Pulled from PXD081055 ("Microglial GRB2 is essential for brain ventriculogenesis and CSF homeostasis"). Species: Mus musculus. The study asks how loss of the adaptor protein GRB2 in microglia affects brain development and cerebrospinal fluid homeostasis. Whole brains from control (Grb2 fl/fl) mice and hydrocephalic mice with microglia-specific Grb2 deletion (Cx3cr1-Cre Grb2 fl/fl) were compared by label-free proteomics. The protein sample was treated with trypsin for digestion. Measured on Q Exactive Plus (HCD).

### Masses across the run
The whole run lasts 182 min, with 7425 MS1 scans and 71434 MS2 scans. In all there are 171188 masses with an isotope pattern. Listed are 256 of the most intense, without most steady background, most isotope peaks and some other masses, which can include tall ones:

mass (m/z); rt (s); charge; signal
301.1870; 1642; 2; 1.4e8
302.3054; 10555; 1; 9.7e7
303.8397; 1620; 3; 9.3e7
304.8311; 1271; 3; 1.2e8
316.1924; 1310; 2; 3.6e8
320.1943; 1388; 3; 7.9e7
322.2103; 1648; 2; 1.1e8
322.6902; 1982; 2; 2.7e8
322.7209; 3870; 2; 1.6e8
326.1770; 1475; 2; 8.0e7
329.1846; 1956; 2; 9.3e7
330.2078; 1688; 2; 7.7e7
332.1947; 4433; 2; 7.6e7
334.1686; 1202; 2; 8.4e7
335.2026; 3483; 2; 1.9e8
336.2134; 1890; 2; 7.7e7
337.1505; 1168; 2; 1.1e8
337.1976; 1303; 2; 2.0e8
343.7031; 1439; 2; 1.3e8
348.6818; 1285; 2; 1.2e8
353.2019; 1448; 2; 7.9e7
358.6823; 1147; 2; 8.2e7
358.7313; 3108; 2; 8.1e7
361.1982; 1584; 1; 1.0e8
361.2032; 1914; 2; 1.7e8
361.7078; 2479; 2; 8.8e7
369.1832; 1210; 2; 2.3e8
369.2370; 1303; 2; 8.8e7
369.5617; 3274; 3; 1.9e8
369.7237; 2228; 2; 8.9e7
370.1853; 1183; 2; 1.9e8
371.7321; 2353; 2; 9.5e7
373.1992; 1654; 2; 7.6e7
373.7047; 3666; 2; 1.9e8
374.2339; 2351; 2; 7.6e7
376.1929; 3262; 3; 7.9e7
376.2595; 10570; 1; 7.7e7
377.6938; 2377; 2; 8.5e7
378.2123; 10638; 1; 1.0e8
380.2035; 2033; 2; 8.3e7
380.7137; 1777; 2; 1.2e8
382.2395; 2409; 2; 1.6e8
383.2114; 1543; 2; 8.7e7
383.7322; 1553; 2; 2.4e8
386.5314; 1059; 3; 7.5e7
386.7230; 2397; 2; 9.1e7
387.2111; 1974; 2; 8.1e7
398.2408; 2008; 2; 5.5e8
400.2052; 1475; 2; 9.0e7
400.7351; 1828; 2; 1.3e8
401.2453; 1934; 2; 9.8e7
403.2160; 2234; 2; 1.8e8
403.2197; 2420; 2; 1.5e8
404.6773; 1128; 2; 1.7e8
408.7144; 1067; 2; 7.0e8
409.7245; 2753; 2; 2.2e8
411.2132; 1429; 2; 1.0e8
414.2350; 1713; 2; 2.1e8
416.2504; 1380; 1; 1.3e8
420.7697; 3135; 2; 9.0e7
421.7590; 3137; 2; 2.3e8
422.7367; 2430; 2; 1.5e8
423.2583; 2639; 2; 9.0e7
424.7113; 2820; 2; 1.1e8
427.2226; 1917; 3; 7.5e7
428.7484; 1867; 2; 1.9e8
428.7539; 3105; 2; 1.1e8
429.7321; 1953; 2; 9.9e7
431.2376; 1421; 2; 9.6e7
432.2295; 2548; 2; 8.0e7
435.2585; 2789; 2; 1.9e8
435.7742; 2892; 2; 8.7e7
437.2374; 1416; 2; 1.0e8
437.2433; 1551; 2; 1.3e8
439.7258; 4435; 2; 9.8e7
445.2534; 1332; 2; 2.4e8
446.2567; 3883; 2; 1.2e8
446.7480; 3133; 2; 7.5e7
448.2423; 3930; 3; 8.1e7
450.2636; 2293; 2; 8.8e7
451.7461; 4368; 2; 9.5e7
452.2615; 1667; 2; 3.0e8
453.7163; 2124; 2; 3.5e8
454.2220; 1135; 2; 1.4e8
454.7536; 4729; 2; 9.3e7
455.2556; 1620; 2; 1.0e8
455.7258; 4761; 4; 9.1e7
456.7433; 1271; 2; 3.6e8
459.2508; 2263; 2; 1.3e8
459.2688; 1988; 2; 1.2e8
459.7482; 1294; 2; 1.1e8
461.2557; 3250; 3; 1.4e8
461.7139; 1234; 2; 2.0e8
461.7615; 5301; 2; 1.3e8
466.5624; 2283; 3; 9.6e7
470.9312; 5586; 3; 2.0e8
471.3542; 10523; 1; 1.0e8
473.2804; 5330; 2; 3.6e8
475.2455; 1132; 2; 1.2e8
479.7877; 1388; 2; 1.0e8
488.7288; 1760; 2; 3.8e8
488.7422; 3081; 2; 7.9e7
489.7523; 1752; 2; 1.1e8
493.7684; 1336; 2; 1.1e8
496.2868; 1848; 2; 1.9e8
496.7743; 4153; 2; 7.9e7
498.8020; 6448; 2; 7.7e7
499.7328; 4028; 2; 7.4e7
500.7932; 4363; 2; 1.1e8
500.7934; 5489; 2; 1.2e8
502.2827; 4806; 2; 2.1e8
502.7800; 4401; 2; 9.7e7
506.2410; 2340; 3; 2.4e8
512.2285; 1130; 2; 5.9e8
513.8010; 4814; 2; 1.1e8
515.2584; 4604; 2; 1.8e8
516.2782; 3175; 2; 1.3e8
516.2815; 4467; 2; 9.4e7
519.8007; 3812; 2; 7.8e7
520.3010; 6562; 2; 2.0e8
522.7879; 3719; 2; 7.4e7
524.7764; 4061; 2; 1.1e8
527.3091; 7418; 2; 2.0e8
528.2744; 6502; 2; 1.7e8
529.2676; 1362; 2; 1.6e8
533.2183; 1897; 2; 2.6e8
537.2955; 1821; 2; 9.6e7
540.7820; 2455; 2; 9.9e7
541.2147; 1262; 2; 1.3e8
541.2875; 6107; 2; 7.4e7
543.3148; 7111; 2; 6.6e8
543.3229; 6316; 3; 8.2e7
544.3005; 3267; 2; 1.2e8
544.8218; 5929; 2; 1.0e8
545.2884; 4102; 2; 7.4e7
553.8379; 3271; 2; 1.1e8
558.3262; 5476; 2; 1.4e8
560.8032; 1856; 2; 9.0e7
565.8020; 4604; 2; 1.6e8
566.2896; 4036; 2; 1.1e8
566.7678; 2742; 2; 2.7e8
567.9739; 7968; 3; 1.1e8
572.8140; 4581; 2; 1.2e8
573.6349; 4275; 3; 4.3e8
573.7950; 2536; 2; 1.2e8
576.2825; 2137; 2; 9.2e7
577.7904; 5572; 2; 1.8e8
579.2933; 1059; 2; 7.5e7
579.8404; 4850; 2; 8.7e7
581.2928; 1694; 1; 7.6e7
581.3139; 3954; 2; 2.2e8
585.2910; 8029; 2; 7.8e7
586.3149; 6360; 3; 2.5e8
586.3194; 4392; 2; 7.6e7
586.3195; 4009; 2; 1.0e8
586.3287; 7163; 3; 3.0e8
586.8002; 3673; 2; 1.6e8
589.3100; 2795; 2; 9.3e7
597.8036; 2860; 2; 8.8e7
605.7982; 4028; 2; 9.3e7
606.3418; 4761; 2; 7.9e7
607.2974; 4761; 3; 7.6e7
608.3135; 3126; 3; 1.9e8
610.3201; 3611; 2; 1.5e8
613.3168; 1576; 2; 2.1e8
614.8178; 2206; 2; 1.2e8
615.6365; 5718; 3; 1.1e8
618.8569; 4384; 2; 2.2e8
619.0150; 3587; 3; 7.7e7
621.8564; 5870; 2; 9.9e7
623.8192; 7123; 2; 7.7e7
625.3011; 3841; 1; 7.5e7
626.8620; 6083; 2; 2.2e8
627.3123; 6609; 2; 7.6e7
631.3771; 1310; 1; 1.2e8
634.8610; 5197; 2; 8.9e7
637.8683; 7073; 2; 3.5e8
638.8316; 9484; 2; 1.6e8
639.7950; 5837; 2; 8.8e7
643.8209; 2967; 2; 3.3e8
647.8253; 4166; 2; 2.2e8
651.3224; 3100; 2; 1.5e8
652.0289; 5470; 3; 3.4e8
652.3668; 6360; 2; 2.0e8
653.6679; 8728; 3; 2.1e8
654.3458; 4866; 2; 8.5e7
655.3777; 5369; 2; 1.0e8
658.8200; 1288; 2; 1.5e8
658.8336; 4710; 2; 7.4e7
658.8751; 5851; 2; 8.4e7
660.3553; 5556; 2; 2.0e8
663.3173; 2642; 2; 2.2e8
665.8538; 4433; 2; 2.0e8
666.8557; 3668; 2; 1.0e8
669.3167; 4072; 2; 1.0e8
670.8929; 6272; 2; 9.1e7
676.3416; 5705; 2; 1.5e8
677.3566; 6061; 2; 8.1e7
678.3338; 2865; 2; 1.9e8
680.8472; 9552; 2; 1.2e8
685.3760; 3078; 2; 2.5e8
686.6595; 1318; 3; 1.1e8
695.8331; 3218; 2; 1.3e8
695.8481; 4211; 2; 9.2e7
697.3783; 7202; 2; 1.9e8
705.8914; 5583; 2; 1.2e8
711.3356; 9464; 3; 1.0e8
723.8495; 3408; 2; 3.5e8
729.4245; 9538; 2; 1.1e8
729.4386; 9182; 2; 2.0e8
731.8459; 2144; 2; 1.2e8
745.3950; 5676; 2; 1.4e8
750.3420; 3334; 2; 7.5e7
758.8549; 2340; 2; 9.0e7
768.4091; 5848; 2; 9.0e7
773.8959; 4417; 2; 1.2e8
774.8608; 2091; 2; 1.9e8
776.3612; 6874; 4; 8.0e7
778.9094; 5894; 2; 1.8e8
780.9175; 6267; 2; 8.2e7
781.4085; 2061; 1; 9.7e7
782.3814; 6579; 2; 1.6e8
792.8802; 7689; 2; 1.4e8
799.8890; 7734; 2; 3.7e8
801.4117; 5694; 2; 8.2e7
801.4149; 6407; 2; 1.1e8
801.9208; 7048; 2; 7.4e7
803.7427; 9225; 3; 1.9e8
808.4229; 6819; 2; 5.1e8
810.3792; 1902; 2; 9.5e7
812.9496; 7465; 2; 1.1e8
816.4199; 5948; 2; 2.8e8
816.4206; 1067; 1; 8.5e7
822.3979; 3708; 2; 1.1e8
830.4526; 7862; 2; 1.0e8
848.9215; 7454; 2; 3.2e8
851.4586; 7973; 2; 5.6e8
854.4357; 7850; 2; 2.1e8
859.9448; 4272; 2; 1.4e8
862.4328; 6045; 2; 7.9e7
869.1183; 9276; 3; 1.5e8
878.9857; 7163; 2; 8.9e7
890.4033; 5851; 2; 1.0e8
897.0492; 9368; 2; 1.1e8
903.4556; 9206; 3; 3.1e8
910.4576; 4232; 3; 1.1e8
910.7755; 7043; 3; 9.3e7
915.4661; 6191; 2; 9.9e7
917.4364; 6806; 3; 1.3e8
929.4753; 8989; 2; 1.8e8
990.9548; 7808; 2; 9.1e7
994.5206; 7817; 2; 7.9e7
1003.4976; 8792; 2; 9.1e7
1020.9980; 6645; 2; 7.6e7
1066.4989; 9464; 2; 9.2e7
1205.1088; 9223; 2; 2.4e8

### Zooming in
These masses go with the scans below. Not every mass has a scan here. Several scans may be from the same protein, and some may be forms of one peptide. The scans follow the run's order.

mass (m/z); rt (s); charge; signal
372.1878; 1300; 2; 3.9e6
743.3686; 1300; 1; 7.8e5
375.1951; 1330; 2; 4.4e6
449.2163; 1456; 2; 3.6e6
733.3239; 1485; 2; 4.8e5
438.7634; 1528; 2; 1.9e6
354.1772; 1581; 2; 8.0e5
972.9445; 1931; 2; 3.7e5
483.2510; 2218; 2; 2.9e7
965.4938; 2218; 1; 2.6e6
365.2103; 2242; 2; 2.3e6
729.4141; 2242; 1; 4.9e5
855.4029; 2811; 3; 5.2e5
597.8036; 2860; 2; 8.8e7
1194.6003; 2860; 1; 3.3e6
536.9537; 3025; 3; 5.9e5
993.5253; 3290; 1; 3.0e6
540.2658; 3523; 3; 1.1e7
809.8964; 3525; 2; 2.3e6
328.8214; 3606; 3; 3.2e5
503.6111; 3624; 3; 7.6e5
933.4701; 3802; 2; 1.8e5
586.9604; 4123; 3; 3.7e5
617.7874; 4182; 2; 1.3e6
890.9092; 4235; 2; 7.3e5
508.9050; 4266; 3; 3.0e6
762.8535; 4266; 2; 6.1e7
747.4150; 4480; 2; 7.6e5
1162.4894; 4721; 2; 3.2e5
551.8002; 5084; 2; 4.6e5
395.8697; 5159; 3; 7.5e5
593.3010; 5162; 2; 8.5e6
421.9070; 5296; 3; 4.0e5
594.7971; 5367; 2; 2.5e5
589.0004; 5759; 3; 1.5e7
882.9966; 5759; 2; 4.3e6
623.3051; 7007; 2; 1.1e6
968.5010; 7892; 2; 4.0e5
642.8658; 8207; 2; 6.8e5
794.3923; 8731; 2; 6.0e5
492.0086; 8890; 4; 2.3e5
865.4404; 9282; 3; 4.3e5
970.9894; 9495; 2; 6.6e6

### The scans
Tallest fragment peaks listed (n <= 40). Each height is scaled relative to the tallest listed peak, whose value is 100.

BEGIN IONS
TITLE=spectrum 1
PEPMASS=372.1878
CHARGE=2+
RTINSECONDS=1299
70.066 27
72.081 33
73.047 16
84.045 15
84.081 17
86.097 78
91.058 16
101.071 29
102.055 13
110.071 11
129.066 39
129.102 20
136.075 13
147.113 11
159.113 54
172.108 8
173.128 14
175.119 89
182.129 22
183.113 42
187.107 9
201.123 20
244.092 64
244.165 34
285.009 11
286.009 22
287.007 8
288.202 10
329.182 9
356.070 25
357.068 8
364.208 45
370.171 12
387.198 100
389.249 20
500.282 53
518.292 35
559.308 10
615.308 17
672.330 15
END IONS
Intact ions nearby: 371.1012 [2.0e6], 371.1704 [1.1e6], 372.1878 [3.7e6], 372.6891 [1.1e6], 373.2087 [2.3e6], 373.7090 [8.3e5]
Putative peptide: AGDLPDR [0.99]
Source protein: Sodium- and chloride-dependent GABA transporter 1 (Slc6a1, P31648)
Interpreted peaks: y1 at 175.12 | y3 at 387.20 | y4 at 500.28 | y5 at 615.31 | y6 at 672.33 | b2 at 129.07 | b3 at 244.09 | y3-NH3 at 370.17 | a2 at 101.07 | Imm-P at 70.07 | Imm-L/I at 86.10

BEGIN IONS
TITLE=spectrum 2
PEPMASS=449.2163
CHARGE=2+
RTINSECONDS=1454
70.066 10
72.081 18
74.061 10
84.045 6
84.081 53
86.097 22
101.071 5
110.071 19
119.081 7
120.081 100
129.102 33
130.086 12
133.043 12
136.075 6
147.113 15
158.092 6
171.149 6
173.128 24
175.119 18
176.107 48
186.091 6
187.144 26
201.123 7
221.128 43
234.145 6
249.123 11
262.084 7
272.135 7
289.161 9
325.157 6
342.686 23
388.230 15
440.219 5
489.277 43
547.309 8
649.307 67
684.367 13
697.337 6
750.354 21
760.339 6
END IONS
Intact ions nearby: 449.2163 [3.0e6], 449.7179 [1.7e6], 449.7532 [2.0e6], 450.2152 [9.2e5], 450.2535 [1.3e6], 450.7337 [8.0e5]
Putative peptide: FTC(cam)TVNR [0.99]
Source protein: AP-1 complex subunit gamma-1 (Ap1g1, P22892)
Interpreted peaks: y1 at 175.12 | y2 at 289.16 | y3 at 388.23 | y4 at 489.28 | y5 at 649.31 | y5++ at 325.16 | y6 at 750.35 | b2 at 249.12 | y1-NH3 at 158.09 | y2-NH3 at 272.14 | a2 at 221.13 | int. TV-CO at 173.13 | int. TV at 201.12 | int. TC(cam) at 262.08 | Imm-V at 72.08 | Imm-T at 74.06 | Imm-F at 120.08 | Imm-C(cam) at 133.04

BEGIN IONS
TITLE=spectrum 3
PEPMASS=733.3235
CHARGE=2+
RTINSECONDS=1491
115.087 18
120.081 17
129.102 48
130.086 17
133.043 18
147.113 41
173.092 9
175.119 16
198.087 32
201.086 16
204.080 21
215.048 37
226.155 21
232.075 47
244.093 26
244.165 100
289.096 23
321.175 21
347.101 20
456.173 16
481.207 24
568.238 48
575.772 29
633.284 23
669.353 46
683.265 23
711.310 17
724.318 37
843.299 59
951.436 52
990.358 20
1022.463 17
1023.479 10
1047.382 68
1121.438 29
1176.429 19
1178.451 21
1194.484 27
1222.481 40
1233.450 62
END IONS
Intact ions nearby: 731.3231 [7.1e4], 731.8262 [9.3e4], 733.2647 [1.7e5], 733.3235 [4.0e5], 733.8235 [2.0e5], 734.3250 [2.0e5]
Putative peptide: QEGEAVC(cam)ADFSPR [0.50]; alternatively anything else [0.50]
Source protein: Brca1 (Brca1, B0FT00), if the peptide is right
Interpreted peaks: y1 at 175.12 | y8 at 951.44 | y9 at 1022.46 | b11 at 1194.48 | p-H2O++ at 724.32 | Imm-F at 120.08 | Imm-C(cam) at 133.04

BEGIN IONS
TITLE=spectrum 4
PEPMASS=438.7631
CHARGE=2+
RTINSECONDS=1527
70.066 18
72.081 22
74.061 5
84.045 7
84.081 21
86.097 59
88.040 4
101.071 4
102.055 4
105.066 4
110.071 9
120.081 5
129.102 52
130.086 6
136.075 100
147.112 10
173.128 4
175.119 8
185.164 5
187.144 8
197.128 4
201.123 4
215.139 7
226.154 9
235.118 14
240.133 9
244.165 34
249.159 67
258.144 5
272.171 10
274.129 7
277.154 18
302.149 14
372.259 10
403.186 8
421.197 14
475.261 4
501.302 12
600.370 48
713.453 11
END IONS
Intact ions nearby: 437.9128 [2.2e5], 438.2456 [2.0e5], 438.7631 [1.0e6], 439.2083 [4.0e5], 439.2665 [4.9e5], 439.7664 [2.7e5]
Putative peptide: YLVEKPK [0.99]
Source protein: Actin-related protein 10 (Actr10, Q9QZB7)
Interpreted peaks: y1 at 147.11 | y2 at 244.17 | y3 at 372.26 | y4 at 501.30 | y5 at 600.37 | y6 at 713.45 | b2 at 277.15 | y1-H2O at 129.10 | y1-NH3 at 130.09 | y2-H2O at 226.15 | a2 at 249.16 | int. EK-H2O at 240.13 | int. EK at 258.14 | Imm-P at 70.07 | Imm-V at 72.08 | Imm-E-H2O at 84.05 | Imm-K-NH3 at 84.08 | Imm-L/I at 86.10 | Imm-E at 102.06 | Imm-Y at 136.08

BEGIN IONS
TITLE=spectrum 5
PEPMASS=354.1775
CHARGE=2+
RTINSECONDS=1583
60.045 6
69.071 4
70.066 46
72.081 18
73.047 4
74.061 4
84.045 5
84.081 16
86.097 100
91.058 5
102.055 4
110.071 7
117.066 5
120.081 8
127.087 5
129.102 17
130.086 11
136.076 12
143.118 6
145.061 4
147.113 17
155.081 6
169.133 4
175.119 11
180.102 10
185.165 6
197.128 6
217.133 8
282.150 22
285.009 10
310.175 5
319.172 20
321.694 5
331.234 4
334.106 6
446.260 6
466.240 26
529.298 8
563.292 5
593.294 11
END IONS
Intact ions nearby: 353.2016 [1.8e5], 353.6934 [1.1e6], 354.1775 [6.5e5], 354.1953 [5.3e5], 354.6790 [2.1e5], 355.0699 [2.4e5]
Putative peptide: SGPFGSR [0.95]
Source protein: Rap1 GTPase-activating protein 1 (Rap1gap, A2ALS5)
Interpreted peaks: y1 at 175.12 | y3 at 319.17 | y4 at 466.24 | y5 at 563.29 | y5++ at 282.15 | b2 at 145.06 | a1 at 60.05 | a2 at 117.07 | Imm-P at 70.07 | Imm-F at 120.08

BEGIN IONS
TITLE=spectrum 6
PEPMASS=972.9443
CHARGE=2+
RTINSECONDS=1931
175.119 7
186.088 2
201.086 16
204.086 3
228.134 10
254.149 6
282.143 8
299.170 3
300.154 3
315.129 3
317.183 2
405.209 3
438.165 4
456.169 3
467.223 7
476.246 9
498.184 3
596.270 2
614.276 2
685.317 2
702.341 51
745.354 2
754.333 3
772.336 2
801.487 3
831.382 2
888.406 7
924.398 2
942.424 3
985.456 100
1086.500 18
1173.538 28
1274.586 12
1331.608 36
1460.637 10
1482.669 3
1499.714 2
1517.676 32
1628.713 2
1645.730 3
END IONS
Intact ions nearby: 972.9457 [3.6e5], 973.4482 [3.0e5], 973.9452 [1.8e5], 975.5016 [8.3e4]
Putative peptide: EAVQGEGTSTPGEPEATER [0.99]
Source protein: Microtubule-associated serine/threonine-protein kinase 1 (Mast1, Q9R1L5)
Interpreted peaks: y1 at 175.12 | y3 at 405.21 | y4 at 476.25 | y6 at 702.34 | y7 at 831.38 | y8 at 888.41 | y9 at 985.46 | y10 at 1086.50 | y11 at 1173.54 | y12 at 1274.59 | y13 at 1331.61 | y14 at 1460.64 | y15 at 1517.68 | y16 at 1645.73 | b2 at 201.09 | b3 at 300.15 | b6 at 614.28 | y6-NH3 at 685.32 | y16-NH3 at 1628.71 | b3-H2O at 282.14 | b5-H2O at 467.22 | b6-H2O at 596.27 | b8-H2O at 754.33 | b10-H2O at 942.42 | int. QG at 186.09 | int. VQ at 228.13 | int. AVQ at 299.17 | int. QGE at 315.13

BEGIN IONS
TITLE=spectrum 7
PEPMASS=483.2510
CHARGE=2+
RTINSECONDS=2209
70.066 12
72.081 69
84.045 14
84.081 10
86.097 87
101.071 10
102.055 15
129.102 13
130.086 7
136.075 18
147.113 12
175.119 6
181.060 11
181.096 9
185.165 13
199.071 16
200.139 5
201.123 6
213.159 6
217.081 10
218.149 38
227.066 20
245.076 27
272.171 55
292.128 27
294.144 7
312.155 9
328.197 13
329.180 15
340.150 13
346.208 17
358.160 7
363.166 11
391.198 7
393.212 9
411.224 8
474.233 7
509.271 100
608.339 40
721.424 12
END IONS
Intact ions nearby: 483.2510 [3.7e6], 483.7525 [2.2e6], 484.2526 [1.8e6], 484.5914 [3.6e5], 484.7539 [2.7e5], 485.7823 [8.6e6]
Putative peptide: EDLVYQAK [0.99]
Source protein: 14-3-3 protein epsilon (Ywhae, P62259)
Interpreted peaks: y1 at 147.11 | y2 at 218.15 | y3 at 346.21 | y4 at 509.27 | y5 at 608.34 | y6 at 721.42 | b2 at 245.08 | b3 at 358.16 | y1-H2O at 129.10 | y1-NH3 at 130.09 | y2-H2O at 200.14 | y2-NH3 at 201.12 | y3-H2O at 328.20 | y3-NH3 at 329.18 | b2-H2O at 227.07 | b3-H2O at 340.15 | a1 at 102.06 | a2 at 217.08 | int. LV-CO at 185.17 | int. LV at 213.16 | int. YQ at 292.13 | int. YQA at 363.17 | int. VYQ at 391.20 | Imm-V at 72.08 | Imm-E-H2O at 84.05 | Imm-K-NH3 at 84.08 | Imm-L/I at 86.10 | Imm-Q at 101.07 | Imm-Y at 136.08

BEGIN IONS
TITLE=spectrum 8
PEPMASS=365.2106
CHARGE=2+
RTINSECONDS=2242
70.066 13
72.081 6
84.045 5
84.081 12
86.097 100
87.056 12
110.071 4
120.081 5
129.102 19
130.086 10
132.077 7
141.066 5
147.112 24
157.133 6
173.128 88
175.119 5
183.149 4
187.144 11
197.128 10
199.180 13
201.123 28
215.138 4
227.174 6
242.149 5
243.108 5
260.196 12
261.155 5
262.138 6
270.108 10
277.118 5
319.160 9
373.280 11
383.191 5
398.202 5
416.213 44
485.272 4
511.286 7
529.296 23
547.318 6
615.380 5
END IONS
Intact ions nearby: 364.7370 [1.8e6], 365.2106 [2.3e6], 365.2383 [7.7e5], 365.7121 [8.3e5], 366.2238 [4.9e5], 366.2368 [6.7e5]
Putative peptide: SILPGDK [0.99]
Source protein: Serine/threonine-protein kinase PAK 1 (Pak1, O88643)
Interpreted peaks: y1 at 147.11 | y2 at 262.14 | y3 at 319.16 | y4 at 416.21 | y5 at 529.30 | b2 at 201.12 | y1-H2O at 129.10 | y1-NH3 at 130.09 | y4-H2O at 398.20 | y5-H2O at 511.29 | a2 at 173.13 | int. IL-CO at 199.18 | int. IL at 227.17 | int. PGD at 270.11 | int. LPGD at 383.19 | Imm-P at 70.07 | Imm-K-NH3 at 84.08 | Imm-L/I at 86.10

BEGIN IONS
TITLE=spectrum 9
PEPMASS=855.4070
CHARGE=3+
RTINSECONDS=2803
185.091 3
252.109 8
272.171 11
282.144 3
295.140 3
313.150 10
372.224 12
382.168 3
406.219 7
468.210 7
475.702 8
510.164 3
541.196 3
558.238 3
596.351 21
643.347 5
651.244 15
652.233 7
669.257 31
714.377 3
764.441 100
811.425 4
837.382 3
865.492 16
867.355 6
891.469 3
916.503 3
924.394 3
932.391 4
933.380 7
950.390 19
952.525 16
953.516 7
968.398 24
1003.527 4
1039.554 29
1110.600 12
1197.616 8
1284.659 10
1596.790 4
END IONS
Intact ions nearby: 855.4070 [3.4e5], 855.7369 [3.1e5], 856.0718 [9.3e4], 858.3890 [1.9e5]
Putative peptide: NHDSSQPTTPSQSSASSTPAPNLPR [0.99]
Source protein: Multivesicular body subunit 12B (Mvb12b, Q6KAU4)
Interpreted peaks: y2 at 272.17 | y5 at 596.35 | y7 at 764.44 | y8 at 865.49 | y9 at 952.53 | y10 at 1039.55 | y11 at 1110.60 | y12 at 1197.62 | y13 at 1284.66 | y16 at 1596.79 | b2 at 252.11 | b5 at 541.20 | b6 at 669.26 | b8 at 867.36 | b9 at 968.40 | b6-H2O at 651.24 | b6-NH3 at 652.23 | b9-H2O at 950.39 | b9-H2O++ at 475.70 | int. PS at 185.09 | int. SQP-H2O at 295.14 | int. SQP at 313.15

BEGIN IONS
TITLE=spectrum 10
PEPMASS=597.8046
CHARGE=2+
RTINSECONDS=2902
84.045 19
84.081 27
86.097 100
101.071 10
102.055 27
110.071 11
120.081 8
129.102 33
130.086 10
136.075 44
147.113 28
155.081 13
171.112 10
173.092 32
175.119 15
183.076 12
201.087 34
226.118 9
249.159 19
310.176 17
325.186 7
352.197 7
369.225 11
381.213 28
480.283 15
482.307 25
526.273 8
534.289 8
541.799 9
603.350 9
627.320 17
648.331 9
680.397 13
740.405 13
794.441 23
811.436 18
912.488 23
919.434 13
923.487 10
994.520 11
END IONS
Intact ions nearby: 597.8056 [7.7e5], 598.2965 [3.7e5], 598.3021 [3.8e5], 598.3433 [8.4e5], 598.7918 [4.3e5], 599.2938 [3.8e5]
Putative peptide: EAAENSLVAYK [0.99]
Source protein: 14-3-3 protein epsilon (Ywhae, P62259)
Interpreted peaks: y1 at 147.11 | y2 at 310.18 | y3 at 381.21 | y4 at 480.28 | y6 at 680.40 | y7 at 794.44 | y8 at 923.49 | y9 at 994.52 | b2 at 201.09 | y1-H2O at 129.10 | y1-NH3 at 130.09 | b2-H2O at 183.08 | a1 at 102.06 | a2 at 173.09 | Imm-E-H2O at 84.05 | Imm-K-NH3 at 84.08 | Imm-L/I at 86.10 | Imm-Y at 136.08
Probable co-eluting peptide: IGITAITHQNK, 2+, precursor 598.34. Ions: b2 at 171.11 | y4 at 526.27 | y5 at 627.32 | y6 at 740.41 | y7 at 811.44 | y8 at 912.49

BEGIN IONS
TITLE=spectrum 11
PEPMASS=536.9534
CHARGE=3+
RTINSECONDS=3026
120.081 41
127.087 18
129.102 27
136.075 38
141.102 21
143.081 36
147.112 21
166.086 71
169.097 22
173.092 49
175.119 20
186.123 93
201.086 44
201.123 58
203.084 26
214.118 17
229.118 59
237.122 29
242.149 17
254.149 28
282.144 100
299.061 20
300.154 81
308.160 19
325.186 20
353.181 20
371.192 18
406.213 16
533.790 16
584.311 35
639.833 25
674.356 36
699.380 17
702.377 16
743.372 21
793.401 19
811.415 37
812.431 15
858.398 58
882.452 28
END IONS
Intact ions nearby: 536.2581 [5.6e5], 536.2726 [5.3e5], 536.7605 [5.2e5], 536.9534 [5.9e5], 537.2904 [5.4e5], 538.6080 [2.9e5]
Putative peptide: AELQTALAHTQQAAR [0.99]
Source protein: Golgin subfamily A member 2 (Golga2, Q921M4)
Interpreted peaks: y1 at 175.12 | y6 at 674.36 | y7 at 811.42 | y7++ at 406.21 | y8 at 882.45 | y10++ at 533.79 | y11++ at 584.31 | b2 at 201.09 | y7-H2O at 793.40 | y12-NH3++ at 639.83 | a2 at 173.09 | int. ELQ-H2O at 353.18 | int. ELQ at 371.19

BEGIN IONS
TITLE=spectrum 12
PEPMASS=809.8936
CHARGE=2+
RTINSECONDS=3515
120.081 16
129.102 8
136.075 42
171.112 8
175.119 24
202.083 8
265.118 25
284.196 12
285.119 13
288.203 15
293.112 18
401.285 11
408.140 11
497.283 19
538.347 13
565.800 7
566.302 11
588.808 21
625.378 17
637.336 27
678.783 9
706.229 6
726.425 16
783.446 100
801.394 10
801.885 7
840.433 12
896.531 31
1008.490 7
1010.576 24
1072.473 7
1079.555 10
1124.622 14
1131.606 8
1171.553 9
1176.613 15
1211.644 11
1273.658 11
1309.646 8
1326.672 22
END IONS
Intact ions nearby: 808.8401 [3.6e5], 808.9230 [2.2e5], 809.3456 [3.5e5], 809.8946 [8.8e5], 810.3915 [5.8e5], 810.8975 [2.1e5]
Putative peptide: YEDSNNLGTSHLLR [0.99]
Source protein: Cytochrome b-c1 complex subunit 2, mitochondrial (Uqcrc2, Q9DB77)
Interpreted peaks: y1 at 175.12 | y2 at 288.20 | y3 at 401.29 | y4 at 538.35 | y5 at 625.38 | y6 at 726.43 | y7 at 783.45 | y8 at 896.53 | y9 at 1010.58 | y10 at 1124.62 | y11 at 1211.64 | y12 at 1326.67 | b2 at 293.11 | b3 at 408.14 | y12-NH3 at 1309.65 | b6-NH3 at 706.23 | a2 at 265.12 | int. LG at 171.11 | int. SN at 202.08 | Imm-Y at 136.08

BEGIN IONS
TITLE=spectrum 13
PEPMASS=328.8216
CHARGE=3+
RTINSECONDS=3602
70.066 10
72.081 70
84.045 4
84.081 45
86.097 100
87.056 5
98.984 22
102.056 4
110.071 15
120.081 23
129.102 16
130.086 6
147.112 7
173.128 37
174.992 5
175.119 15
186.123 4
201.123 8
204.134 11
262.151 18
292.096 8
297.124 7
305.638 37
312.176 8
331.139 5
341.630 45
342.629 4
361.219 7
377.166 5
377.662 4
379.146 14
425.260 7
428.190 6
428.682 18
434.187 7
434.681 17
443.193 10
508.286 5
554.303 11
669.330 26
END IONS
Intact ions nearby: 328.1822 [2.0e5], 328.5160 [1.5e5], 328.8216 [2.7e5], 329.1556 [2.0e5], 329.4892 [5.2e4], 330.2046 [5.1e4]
Putative peptide: VNLAMDVGK, carrying a calcium ion in place of two protons (+37.947 Da) at an undetermined site [0.40]; alternatively anything else [0.60]
Source protein: Pyruvate kinase PKM (Pkm, P52480), if the peptide is right
Interpreted peaks: y1 at 147.11 | y2 at 204.13 | y8++ at 443.19 | y1-H2O at 129.10 | y1-NH3 at 130.09 | y7-H2O++ at 377.17 | y7-NH3++ at 377.66 | y8-H2O++ at 434.19 | y8-NH3++ at 434.68 | a2 at 186.12 | Imm-V at 72.08 | Imm-K-NH3 at 84.08 | Imm-L/I at 86.10 | Imm-N at 87.06

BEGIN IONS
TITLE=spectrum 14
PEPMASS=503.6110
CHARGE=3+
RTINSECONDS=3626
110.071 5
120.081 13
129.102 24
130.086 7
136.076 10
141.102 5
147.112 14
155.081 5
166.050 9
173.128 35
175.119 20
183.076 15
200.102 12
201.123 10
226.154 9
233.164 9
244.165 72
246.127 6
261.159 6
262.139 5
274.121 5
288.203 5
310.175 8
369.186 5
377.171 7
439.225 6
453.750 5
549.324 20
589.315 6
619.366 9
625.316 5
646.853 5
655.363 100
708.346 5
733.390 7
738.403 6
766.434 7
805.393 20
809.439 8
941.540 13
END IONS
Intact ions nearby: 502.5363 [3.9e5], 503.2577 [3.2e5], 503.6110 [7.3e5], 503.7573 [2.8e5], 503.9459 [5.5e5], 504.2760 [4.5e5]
Putative peptide: AQPDRPVSLEQLR [0.90]
Source protein: Acireductone dioxygenase (Adi1, Q99JT9)
Interpreted peaks: y1 at 175.12 | y2 at 288.20 | y8 at 941.54 | y9++ at 549.32 | y11++ at 655.36 | b2 at 200.10 | y11-NH3++ at 646.85 | b2-NH3 at 183.08 | int. PDR at 369.19

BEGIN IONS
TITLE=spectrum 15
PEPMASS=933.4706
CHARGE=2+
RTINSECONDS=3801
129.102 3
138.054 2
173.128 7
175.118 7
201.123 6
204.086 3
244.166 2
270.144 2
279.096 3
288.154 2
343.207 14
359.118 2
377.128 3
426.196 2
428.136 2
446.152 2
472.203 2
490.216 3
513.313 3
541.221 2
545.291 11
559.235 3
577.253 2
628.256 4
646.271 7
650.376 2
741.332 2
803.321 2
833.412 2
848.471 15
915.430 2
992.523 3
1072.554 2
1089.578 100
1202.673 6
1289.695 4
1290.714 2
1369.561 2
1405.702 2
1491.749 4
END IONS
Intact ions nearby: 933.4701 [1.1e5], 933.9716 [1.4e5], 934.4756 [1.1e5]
Putative peptide: SLSSSDSLPGSPTHGLPAR [0.95]
Source protein: Microtubule-associated serine/threonine-protein kinase 1 (Mast1, Q9R1L5)
Interpreted peaks: y1 at 175.12 | y3 at 343.21 | y5 at 513.31 | y6 at 650.38 | y8 at 848.47 | y10 at 992.52 | y11 at 1089.58 | y11++ at 545.29 | y13 at 1289.70 | y15 at 1491.75 | y17++ at 833.41 | b2 at 201.12 | b3 at 288.15 | y11-NH3 at 1072.55 | b3-H2O at 270.14 | b6-H2O at 559.24 | b7-H2O at 646.27 | a2 at 173.13 | int. SSSD at 377.13

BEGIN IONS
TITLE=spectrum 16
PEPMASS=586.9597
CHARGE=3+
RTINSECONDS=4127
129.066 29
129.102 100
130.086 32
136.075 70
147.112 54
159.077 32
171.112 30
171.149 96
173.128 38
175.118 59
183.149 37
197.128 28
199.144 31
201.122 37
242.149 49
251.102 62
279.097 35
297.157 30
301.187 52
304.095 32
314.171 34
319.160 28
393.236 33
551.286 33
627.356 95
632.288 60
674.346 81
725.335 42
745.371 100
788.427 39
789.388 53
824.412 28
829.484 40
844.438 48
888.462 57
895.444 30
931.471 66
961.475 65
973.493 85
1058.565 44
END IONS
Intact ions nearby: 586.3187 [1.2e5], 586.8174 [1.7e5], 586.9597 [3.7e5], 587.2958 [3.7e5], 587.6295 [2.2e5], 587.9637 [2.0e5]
Putative peptide: GALGGEDTGIVTHEQFK [0.90]
Source protein: Serine/threonine-protein kinase PAK 6 (Pak6, Q3ULB5)
Interpreted peaks: y1 at 147.11 | y4 at 551.29 | y6 at 789.39 | y7 at 888.46 | y9 at 1058.57 | b2 at 129.07 | b3 at 242.15 | y1-H2O at 129.10 | y1-NH3 at 130.09
Probable co-eluting peptide: GALSVISEDGPK, 2+, precursor 586.81. Ions: y3 at 301.19 | y6 at 632.29 | y7 at 745.37 | y8 at 844.44 | y9 at 931.47

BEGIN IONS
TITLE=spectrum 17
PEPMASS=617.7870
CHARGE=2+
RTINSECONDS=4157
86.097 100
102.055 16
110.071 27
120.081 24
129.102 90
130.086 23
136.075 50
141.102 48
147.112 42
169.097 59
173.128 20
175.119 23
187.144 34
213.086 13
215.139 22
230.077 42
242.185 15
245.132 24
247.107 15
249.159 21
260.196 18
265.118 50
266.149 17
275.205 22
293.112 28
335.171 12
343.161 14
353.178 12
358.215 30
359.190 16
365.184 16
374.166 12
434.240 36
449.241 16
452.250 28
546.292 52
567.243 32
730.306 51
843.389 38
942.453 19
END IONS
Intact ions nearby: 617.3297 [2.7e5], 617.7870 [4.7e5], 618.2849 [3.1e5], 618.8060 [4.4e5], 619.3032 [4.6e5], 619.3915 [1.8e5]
Putative peptide: EYVLYSDSMK [0.99]
Source protein: Sorting nexin-30 (Snx30, Q8CE50)
Interpreted peaks: y1 at 147.11 | y3 at 365.18 | y5 at 567.24 | y6 at 730.31 | y7 at 843.39 | y8 at 942.45 | b2 at 293.11 | y1-H2O at 129.10 | y1-NH3 at 130.09 | b3-H2O at 374.17 | a1 at 102.06 | a2 at 265.12 | Imm-L/I at 86.10 | Imm-Y at 136.08

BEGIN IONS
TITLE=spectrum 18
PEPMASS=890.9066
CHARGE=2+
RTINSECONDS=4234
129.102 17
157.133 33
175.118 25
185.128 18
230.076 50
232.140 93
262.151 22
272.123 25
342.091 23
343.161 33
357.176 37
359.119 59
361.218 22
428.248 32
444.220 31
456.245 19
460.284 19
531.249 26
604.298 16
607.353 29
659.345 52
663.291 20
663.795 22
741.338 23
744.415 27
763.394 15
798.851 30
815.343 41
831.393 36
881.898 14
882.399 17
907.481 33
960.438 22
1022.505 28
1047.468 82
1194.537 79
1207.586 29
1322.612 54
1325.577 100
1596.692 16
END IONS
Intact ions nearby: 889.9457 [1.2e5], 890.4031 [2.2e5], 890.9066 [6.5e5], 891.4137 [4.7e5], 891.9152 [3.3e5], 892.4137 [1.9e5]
Putative peptide: AIDGVMFSEGDKSPDGR [0.90]
Source protein: Neural cell adhesion molecule 2 (Ncam2, O35136)
Interpreted peaks: y1 at 175.12 | y2 at 232.14 | y4 at 444.22 | y5 at 531.25 | y6 at 659.35 | y8 at 831.39 | y9 at 960.44 | y10 at 1047.47 | y11 at 1194.54 | y12 at 1325.58 | y12++ at 663.29 | y14++ at 741.34 | y15 at 1596.69 | y15++ at 798.85 | b2 at 185.13 | b4 at 357.18 | b5 at 456.25 | a2 at 157.13 | a5 at 428.25 | p-H2O++ at 881.90 | p-NH3++ at 882.40 | int. DGV at 272.12 | y12++ 13C at 663.80

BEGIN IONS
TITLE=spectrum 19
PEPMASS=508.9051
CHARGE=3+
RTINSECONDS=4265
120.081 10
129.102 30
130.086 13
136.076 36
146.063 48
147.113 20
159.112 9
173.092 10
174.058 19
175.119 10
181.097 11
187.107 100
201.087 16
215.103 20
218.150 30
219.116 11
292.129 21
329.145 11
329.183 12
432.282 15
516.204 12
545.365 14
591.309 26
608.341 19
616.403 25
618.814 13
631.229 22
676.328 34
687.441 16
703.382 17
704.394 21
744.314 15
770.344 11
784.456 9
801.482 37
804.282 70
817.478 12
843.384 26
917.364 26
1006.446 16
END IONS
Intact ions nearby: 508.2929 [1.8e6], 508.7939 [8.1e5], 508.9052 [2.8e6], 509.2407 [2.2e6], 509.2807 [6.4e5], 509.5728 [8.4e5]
Relative to scan 7, the neutral mass is about 559.21 Da heavier. Recurring here: scan 7's y1, y2 and y5. Moved by the same mass: scan 7's b2 to 804.28 (b6 here), b3 to 917.36 (b7 here).
Putative peptide: (ac)-MDDREDLVYQAK [0.99]
Source protein: 14-3-3 protein epsilon (Ywhae, P62259)
Interpreted peaks: y1 at 147.11 | y2 at 218.15 | y5 at 608.34 | y10++ at 618.81 | y11++ at 676.33 | b1 at 174.06 | b6 at 804.28 | b7 at 917.36 | y1-H2O at 129.10 | y1-NH3 at 130.09 | y3-NH3 at 329.18 | y5-NH3 at 591.31 | y6-NH3 at 704.39 | a1 at 146.06 | int. YQ at 292.13 | int. DDRE at 516.20 | Imm-Y at 136.08

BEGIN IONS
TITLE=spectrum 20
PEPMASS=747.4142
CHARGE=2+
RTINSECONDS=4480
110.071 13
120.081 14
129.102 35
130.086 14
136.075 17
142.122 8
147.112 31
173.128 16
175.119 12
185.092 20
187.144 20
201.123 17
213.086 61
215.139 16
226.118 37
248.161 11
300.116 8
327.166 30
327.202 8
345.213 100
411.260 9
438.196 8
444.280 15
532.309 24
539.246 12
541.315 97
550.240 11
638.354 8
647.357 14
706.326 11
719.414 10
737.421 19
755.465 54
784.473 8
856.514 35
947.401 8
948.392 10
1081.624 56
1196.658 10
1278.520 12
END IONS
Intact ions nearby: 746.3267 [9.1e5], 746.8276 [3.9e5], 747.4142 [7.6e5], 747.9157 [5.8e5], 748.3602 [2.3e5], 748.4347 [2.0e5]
Putative peptide: LSPDPQTPTLVPTK [0.99]
Source protein: Microtubule-associated serine/threonine-protein kinase 1 (Mast1, Q9R1L5)
Interpreted peaks: y1 at 147.11 | y2 at 248.16 | y3 at 345.21 | y4 at 444.28 | y7 at 755.47 | y8 at 856.51 | y10 at 1081.62 | y10++ at 541.32 | y11 at 1196.66 | y12++ at 647.36 | b2 at 201.12 | y1-H2O at 129.10 | y1-NH3 at 130.09 | y3-H2O at 327.20 | y10-H2O++ at 532.31 | y12-H2O++ at 638.35 | a2 at 173.13 | int. SP at 185.09 | int. TL-CO at 187.14 | int. PD at 213.09 | int. TL at 215.14 | int. PQ at 226.12 | int. SPD at 300.12 | int. PQT at 327.17 | int. PTLV at 411.26 | int. PDPQ at 438.20 | int. PDPQT at 539.25

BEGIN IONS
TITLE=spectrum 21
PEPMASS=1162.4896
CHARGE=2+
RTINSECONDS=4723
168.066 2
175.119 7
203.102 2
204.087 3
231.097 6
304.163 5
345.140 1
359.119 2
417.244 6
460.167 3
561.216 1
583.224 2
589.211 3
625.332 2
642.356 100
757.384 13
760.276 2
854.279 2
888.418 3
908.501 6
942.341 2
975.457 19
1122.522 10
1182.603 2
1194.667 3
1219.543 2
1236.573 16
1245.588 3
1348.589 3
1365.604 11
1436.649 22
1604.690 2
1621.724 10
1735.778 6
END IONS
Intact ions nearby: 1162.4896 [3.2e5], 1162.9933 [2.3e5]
Putative peptide: TENDENGQAENFSMDPQLER [0.99]
Source protein: Dynamin-3 (Dnm3, Q8BZ98)
Interpreted peaks: y1 at 175.12 | y2 at 304.16 | y3 at 417.24 | y5 at 642.36 | y6 at 757.38 | y7 at 888.42 | y8 at 975.46 | y9 at 1122.52 | y10 at 1236.57 | y11 at 1365.60 | y12 at 1436.65 | y14 at 1621.72 | y15 at 1735.78 | b2 at 231.10 | b3 at 345.14 | b4 at 460.17 | b5 at 589.21 | b7 at 760.28 | y5-NH3 at 625.33 | y10-NH3 at 1219.54 | y11-NH3 at 1348.59 | y14-NH3 at 1604.69 | b9-NH3 at 942.34 | a2 at 203.10 | a5 at 561.22 | int. END at 359.12

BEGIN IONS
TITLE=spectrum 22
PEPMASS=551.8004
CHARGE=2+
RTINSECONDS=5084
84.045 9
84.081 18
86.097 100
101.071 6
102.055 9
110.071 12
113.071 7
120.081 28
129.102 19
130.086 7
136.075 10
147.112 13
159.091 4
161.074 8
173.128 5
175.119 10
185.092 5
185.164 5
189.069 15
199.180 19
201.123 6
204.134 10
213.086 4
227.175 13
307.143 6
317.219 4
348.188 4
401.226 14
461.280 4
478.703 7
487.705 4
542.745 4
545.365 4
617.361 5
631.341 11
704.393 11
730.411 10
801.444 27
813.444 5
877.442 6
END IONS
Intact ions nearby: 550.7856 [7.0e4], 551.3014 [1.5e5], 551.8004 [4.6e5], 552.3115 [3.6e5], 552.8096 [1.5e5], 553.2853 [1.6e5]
Putative peptide: GMLPSGVLSGGK [0.99]
Source protein: Protein phosphatase 3 catalytic subunit alpha (Ppp3ca, P63328)
Interpreted peaks: y1 at 147.11 | y2 at 204.13 | y4 at 348.19 | y7 at 617.36 | y8 at 704.39 | y9 at 801.44 | y9++ at 401.23 | b2 at 189.07 | y1-H2O at 129.10 | y1-NH3 at 130.09 | a2 at 161.07 | int. LS-CO at 173.13 | int. PS at 185.09 | int. LS at 201.12 | Imm-K-NH3 at 84.08 | Imm-L/I at 86.10

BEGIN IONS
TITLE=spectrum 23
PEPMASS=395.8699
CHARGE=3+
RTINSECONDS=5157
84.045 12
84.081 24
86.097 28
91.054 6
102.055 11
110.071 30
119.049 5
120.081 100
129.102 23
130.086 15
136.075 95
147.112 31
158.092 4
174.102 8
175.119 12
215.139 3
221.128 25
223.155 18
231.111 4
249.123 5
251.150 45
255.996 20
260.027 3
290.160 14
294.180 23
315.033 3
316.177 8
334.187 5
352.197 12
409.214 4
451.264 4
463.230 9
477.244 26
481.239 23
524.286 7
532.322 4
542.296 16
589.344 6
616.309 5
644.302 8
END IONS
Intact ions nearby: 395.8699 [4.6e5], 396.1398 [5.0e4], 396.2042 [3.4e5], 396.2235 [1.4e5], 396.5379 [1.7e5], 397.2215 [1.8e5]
Putative peptide: HLTEYFTFK [0.99]
Source protein: Protein phosphatase 3 catalytic subunit alpha (Ppp3ca, P63328) (or a close relative)
Interpreted peaks: y1 at 147.11 | y2 at 294.18 | y4 at 542.30 | b2 at 251.15 | b3 at 352.20 | b4 at 481.24 | b5 at 644.30 | y1-H2O at 129.10 | y1-NH3 at 130.09 | y4-H2O at 524.29 | b3-H2O at 334.19 | b4-H2O at 463.23 | a2 at 223.16 | a5 at 616.31 | int. LT at 215.14 | int. FT-CO at 221.13 | int. FT-H2O at 231.11 | int. FT at 249.12 | Imm-E-H2O at 84.05 | Imm-K-NH3 at 84.08 | Imm-L/I at 86.10 | Imm-E at 102.06 | Imm-H at 110.07 | Imm-F at 120.08 | Imm-Y at 136.08

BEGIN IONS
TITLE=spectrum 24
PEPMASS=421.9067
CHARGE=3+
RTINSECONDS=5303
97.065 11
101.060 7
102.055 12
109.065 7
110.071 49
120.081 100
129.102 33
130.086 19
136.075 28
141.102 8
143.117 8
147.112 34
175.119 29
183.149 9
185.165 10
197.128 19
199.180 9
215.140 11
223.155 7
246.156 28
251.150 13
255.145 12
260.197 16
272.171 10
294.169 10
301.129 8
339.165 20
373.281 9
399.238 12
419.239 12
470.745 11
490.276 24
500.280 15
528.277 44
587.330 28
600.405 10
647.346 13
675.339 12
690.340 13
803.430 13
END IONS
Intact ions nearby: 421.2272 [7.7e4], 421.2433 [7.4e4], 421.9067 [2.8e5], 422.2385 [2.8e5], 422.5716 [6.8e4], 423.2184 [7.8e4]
Putative peptide: LPLHIELSDAR [0.99]
Source protein: Transmembrane protein 132E (Tmem132e, Q6IEE6)
Interpreted peaks: y1 at 175.12 | y2 at 246.16 | y6 at 690.34 | y7 at 803.43 | y8++ at 470.75 | a2 at 183.15 | Imm-E at 102.06 | Imm-H at 110.07

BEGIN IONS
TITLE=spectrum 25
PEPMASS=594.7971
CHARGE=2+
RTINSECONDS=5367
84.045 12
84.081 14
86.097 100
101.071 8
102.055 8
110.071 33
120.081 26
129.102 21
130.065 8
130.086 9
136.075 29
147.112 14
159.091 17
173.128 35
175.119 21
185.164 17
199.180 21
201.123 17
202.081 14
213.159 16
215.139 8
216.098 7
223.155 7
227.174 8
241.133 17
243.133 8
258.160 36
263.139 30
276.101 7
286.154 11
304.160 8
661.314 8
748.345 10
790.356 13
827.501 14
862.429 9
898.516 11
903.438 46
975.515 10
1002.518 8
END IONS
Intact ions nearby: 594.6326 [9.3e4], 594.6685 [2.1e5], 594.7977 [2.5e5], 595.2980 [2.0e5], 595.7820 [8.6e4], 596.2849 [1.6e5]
Putative peptide: WVLEEVEER [0.99]
Source protein: Microtubule-associated serine/threonine-protein kinase 1 (Mast1, Q9R1L5)
Interpreted peaks: y1 at 175.12 | y2 at 304.16 | y5 at 661.31 | y6 at 790.36 | y7 at 903.44 | b2 at 286.15 | a2 at 258.16 | Imm-E-H2O at 84.05 | Imm-L/I at 86.10 | Imm-E at 102.06 | Imm-W at 159.09

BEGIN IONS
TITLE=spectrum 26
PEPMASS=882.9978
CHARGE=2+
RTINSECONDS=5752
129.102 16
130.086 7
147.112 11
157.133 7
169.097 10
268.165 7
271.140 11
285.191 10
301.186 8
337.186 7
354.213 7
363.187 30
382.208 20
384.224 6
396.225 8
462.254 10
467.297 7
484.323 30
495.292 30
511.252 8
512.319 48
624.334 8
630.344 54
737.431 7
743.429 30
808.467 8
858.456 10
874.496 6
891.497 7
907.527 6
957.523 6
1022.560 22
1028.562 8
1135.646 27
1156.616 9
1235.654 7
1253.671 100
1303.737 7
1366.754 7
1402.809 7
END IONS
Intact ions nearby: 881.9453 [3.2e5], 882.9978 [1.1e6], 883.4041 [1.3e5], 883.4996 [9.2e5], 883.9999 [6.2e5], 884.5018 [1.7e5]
Putative peptide: KGVNLPGAAVDLPAVSEK [0.99]
Source protein: Pyruvate kinase PKM (Pkm, P52480)
Interpreted peaks: y1 at 147.11 | y3 at 363.19 | y4 at 462.25 | y6 at 630.34 | y7 at 743.43 | y8 at 858.46 | y9 at 957.52 | y10 at 1028.56 | y12 at 1156.62 | y13 at 1253.67 | y14 at 1366.75 | b3 at 285.19 | b5 at 512.32 | b8 at 737.43 | b9 at 808.47 | b10 at 907.53 | b11 at 1022.56 | b12 at 1135.65 | b14 at 1303.74 | b15 at 1402.81 | y1-H2O at 129.10 | y1-NH3 at 130.09 | y13-H2O at 1235.65 | b2-NH3 at 169.10 | b3-NH3 at 268.17 | b4-NH3 at 382.21 | b5-NH3 at 495.29 | b9-NH3++ at 396.23 | a5 at 484.32 | int. GVN at 271.14 | int. GVNL at 384.22 | int. PGAAVD at 511.25

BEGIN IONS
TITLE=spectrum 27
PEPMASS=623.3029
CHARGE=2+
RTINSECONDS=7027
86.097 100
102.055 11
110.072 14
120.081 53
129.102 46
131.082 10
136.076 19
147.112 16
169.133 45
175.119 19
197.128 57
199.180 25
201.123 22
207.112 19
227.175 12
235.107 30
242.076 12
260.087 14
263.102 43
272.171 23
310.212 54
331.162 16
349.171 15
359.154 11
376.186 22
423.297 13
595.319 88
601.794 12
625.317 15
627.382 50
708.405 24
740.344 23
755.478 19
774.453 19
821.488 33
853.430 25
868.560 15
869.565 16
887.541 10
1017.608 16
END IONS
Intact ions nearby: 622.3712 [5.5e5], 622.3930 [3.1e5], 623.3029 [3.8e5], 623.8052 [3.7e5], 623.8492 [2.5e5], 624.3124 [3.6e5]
Putative peptide: GTSFLDYLSDK [0.99]
Source protein: Bridge-like lipid transfer protein family member 3B (Bltp3b, A2RSJ4)
Interpreted peaks: y1 at 147.11 | y3 at 349.17 | y5 at 625.32 | y6 at 740.34 | y7 at 853.43 | y1-H2O at 129.10 | y3-H2O at 331.16 | a2 at 131.08 | int. FLD at 376.19 | Imm-L/I at 86.10 | Imm-F at 120.08 | Imm-Y at 136.08
Probable co-eluting peptide: LIPVILPPEPR, 2+, precursor 622.40. Ions: y1 at 175.12 | b2 at 227.18 | y2 at 272.17 | b4 at 423.30 | y5 at 595.32 | y6 at 708.41 | y7 at 821.49 | y9 at 1017.61

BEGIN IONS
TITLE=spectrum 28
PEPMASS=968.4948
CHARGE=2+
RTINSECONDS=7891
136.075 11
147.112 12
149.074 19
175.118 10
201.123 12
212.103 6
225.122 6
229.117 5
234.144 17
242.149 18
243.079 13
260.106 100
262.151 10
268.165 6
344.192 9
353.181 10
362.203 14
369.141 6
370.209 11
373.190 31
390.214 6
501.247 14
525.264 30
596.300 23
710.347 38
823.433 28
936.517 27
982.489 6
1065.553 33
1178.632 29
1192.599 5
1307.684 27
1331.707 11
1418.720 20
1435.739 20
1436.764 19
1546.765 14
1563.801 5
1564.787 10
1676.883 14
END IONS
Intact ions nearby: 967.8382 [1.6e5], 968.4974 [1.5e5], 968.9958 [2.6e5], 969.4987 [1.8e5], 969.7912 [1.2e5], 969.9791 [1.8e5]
Putative peptide: MQLQQELELLNAYQSK [0.99]
Source protein: Serine/threonine-protein kinase TAO1 (Taok1, Q5F2E8)
Interpreted peaks: y1 at 147.11 | y2 at 234.14 | y3 at 362.20 | y4 at 525.26 | y5 at 596.30 | y6 at 710.35 | y7 at 823.43 | y8 at 936.52 | y9 at 1065.55 | y10 at 1178.63 | y11 at 1307.68 | y12 at 1435.74 | y13 at 1563.80 | y14 at 1676.88 | b2 at 260.11 | b3 at 373.19 | b4 at 501.25 | y3-H2O at 344.19 | y12-NH3 at 1418.72 | y13-NH3 at 1546.77 | b2-NH3 at 243.08 | int. QL at 242.15 | int. QLQ at 370.21 | Imm-Y at 136.08

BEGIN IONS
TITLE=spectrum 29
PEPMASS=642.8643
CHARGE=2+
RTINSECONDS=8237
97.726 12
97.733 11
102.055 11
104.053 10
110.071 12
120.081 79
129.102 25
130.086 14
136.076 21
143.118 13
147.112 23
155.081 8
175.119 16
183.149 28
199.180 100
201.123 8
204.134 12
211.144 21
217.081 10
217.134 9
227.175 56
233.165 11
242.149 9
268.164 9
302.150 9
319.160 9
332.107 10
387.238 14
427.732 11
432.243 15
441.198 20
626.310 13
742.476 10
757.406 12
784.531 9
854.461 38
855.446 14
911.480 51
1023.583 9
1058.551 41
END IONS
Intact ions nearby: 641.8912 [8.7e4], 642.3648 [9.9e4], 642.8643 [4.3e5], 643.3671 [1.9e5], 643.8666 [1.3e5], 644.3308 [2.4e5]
Putative peptide: LLFGPLPDLDGK [0.99]
Source protein: ATP-binding cassette sub-family A member 2 (Abca2, P41234)
Interpreted peaks: y1 at 147.11 | y2 at 204.13 | y3 at 319.16 | y4 at 432.24 | y7 at 757.41 | y8 at 854.46 | y8++ at 427.73 | y9 at 911.48 | y10 at 1058.55 | b2 at 227.18 | y1-H2O at 129.10 | y1-NH3 at 130.09 | y6-H2O at 626.31 | a2 at 199.18 | int. GP at 155.08 | int. PL-CO at 183.15 | int. PL at 211.14 | int. GPL at 268.16 | int. FGP at 302.15 | int. PDLD at 441.20 | Imm-F at 120.08

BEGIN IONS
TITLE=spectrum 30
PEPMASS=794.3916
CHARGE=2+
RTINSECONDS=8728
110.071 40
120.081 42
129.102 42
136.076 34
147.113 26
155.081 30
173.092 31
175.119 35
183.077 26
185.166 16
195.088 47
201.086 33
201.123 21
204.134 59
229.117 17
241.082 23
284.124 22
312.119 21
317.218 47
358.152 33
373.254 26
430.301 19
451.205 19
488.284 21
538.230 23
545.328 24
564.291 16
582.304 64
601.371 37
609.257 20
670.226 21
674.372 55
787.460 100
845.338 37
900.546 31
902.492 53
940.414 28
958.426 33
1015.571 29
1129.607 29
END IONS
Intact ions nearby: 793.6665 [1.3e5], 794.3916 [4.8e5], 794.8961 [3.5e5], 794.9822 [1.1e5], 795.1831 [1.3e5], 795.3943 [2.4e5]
Putative peptide: EAEENDLLEDILGK [0.99]
Source protein: Disks large-associated protein 2 (Dlgap2, Q8BJ42)
Interpreted peaks: y1 at 147.11 | y2 at 204.13 | y3 at 317.22 | y4 at 430.30 | y5 at 545.33 | y6 at 674.37 | y7 at 787.46 | y8 at 900.55 | y9 at 1015.57 | y10 at 1129.61 | b2 at 201.09 | y1-H2O at 129.10 | b2-H2O at 183.08 | b3-H2O at 312.12 | b6-H2O at 670.23 | a2 at 173.09 | int. DL-CO at 201.12 | int. DL at 229.12

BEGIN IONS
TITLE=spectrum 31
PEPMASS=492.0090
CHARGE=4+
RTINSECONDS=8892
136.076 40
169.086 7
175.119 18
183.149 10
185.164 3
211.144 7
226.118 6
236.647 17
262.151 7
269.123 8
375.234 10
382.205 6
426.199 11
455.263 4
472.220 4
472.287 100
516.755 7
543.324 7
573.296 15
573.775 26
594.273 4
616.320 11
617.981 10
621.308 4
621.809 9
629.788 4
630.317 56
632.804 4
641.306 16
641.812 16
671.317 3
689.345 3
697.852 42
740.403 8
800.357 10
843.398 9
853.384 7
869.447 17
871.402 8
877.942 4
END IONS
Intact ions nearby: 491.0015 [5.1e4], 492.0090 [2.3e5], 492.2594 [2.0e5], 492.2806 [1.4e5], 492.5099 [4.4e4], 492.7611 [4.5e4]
Putative peptide: LPNGLVIASLENYAPLSR with a calcium ion in place of two protons (+37.947 Da) (unlocalised) [0.90]
Source protein: Cytochrome b-c1 complex subunit 2, mitochondrial (Uqcrc2, Q9DB77)
Interpreted peaks: y1 at 175.12 | y2 at 262.15 | y3 at 375.23 | y4 at 472.29 | y4++ at 236.65 | y5 at 543.32 | y10++ at 594.27 | y11++ at 629.79 | y16++ at 877.94 | b2 at 211.14 | b4 at 382.21 | y4-NH3 at 455.26 | a2 at 183.15 | int. PNG at 269.12 | Imm-Y at 136.08

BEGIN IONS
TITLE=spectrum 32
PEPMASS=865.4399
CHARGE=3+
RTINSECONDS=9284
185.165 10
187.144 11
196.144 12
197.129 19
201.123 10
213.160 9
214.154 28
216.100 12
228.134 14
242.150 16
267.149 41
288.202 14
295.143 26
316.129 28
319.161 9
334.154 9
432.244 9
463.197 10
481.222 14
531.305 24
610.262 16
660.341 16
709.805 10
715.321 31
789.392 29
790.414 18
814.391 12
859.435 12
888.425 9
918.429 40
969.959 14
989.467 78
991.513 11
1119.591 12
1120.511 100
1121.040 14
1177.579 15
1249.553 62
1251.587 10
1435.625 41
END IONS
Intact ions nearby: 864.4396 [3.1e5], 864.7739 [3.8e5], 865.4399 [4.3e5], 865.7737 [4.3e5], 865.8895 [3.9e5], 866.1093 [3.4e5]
Putative peptide: QIISTLYAETSHMESLGTSILGDK [0.90]
Source protein: Versican core protein (Vcan, Q62059)
Interpreted peaks: y3 at 319.16 | y4 at 432.24 | y11 at 1119.59 | y17++ at 888.43 | y18++ at 969.96 | b2 at 242.15 | a2 at 214.15 | p-H2O+++ at 859.44

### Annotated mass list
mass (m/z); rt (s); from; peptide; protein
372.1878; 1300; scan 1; AGDLPDR; Slc6a1
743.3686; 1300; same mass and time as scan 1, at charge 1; AGDLPDR; Slc6a1
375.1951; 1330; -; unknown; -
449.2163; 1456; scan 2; FTC(cam)TVNR; Ap1g1
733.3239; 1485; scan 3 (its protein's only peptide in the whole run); QEGEAVC(cam)ADFSPR (only a guess); Brca1, if the peptide is right (rests on one peptide)
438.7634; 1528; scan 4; YLVEKPK; Actr10
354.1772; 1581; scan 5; SGPFGSR; Rap1gap
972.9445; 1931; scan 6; EAVQGEGTSTPGEPEATER; Mast1
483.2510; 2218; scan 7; EDLVYQAK; Ywhae
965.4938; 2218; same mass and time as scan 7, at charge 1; EDLVYQAK; Ywhae
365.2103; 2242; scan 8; SILPGDK; Pak1
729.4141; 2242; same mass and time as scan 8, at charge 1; SILPGDK; Pak1
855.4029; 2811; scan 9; NHDSSQPTTPSQSSASSTPAPNLPR; Mvb12b
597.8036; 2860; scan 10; EAAENSLVAYK; Ywhae
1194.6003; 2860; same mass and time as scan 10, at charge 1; EAAENSLVAYK; Ywhae
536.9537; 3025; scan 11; AELQTALAHTQQAAR; Golga2
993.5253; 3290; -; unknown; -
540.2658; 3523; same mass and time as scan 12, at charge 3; YEDSNNLGTSHLLR; Uqcrc2
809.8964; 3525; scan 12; YEDSNNLGTSHLLR; Uqcrc2
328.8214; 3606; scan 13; VNLAMDVGK with a calcium ion in place of two protons (+37.947 Da); the site is not settled (only a guess); Pkm, if the peptide is right
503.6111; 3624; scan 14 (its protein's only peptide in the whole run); AQPDRPVSLEQLR; Adi1 (rests on one peptide)
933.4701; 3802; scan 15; SLSSSDSLPGSPTHGLPAR; Mast1
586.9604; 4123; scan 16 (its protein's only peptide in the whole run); GALGGEDTGIVTHEQFK; Pak6 (rests on one peptide)
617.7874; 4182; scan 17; EYVLYSDSMK; Snx30
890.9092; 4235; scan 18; AIDGVMFSEGDKSPDGR; Ncam2
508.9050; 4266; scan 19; (ac)-MDDREDLVYQAK; Ywhae
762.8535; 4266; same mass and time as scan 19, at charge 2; (ac)-MDDREDLVYQAK; Ywhae
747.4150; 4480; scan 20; LSPDPQTPTLVPTK; Mast1
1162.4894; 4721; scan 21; TENDENGQAENFSMDPQLER; Dnm3
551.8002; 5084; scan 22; GMLPSGVLSGGK; Ppp3ca
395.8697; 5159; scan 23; HLTEYFTFK; Ppp3ca (or a close relative)
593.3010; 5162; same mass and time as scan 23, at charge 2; HLTEYFTFK; Ppp3ca (or a close relative)
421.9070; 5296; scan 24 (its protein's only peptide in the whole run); LPLHIELSDAR; Tmem132e (rests on one peptide)
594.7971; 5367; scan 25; WVLEEVEER; Mast1
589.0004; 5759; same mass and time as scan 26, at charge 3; KGVNLPGAAVDLPAVSEK; Pkm
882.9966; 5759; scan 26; KGVNLPGAAVDLPAVSEK; Pkm
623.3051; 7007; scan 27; GTSFLDYLSDK; Bltp3b
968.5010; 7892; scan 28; MQLQQELELLNAYQSK; Taok1
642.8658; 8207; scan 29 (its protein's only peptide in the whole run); LLFGPLPDLDGK; Abca2 (rests on one peptide)
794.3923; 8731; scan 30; EAEENDLLEDILGK; Dlgap2
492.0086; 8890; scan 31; LPNGLVIASLENYAPLSR with a calcium ion in place of two protons (+37.947 Da) (unlocalised); Uqcrc2
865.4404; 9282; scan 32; QIISTLYAETSHMESLGTSILGDK; Vcan
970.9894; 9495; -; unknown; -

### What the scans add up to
- Scans 6, 15, 20 and 25: 4 peptides of Microtubule-associated serine/threonine-protein kinase 1 (Mast1, Q9R1L5). These scans cover residues 842-860, 1119-1137, 1481-1489 and 1504-1517 of its 1570 residues.
- Scans 7, 10 and 19: 3 peptides of 14-3-3 protein epsilon (Ywhae, P62259). These scans cover residues 1-12 and 143-153 of its 255 residues.
- Scans 12 and 31: 2 peptides of Cytochrome b-c1 complex subunit 2, mitochondrial (Uqcrc2, Q9DB77). These scans cover residues 43-60 and 71-84 of its 453 residues.
- Scans 22 and 23: 2 peptides of Protein phosphatase 3 catalytic subunit alpha (Ppp3ca, P63328). These scans cover residues 155-163 and 430-441 of its 521 residues. 1 of the peptides could also come from a close relative.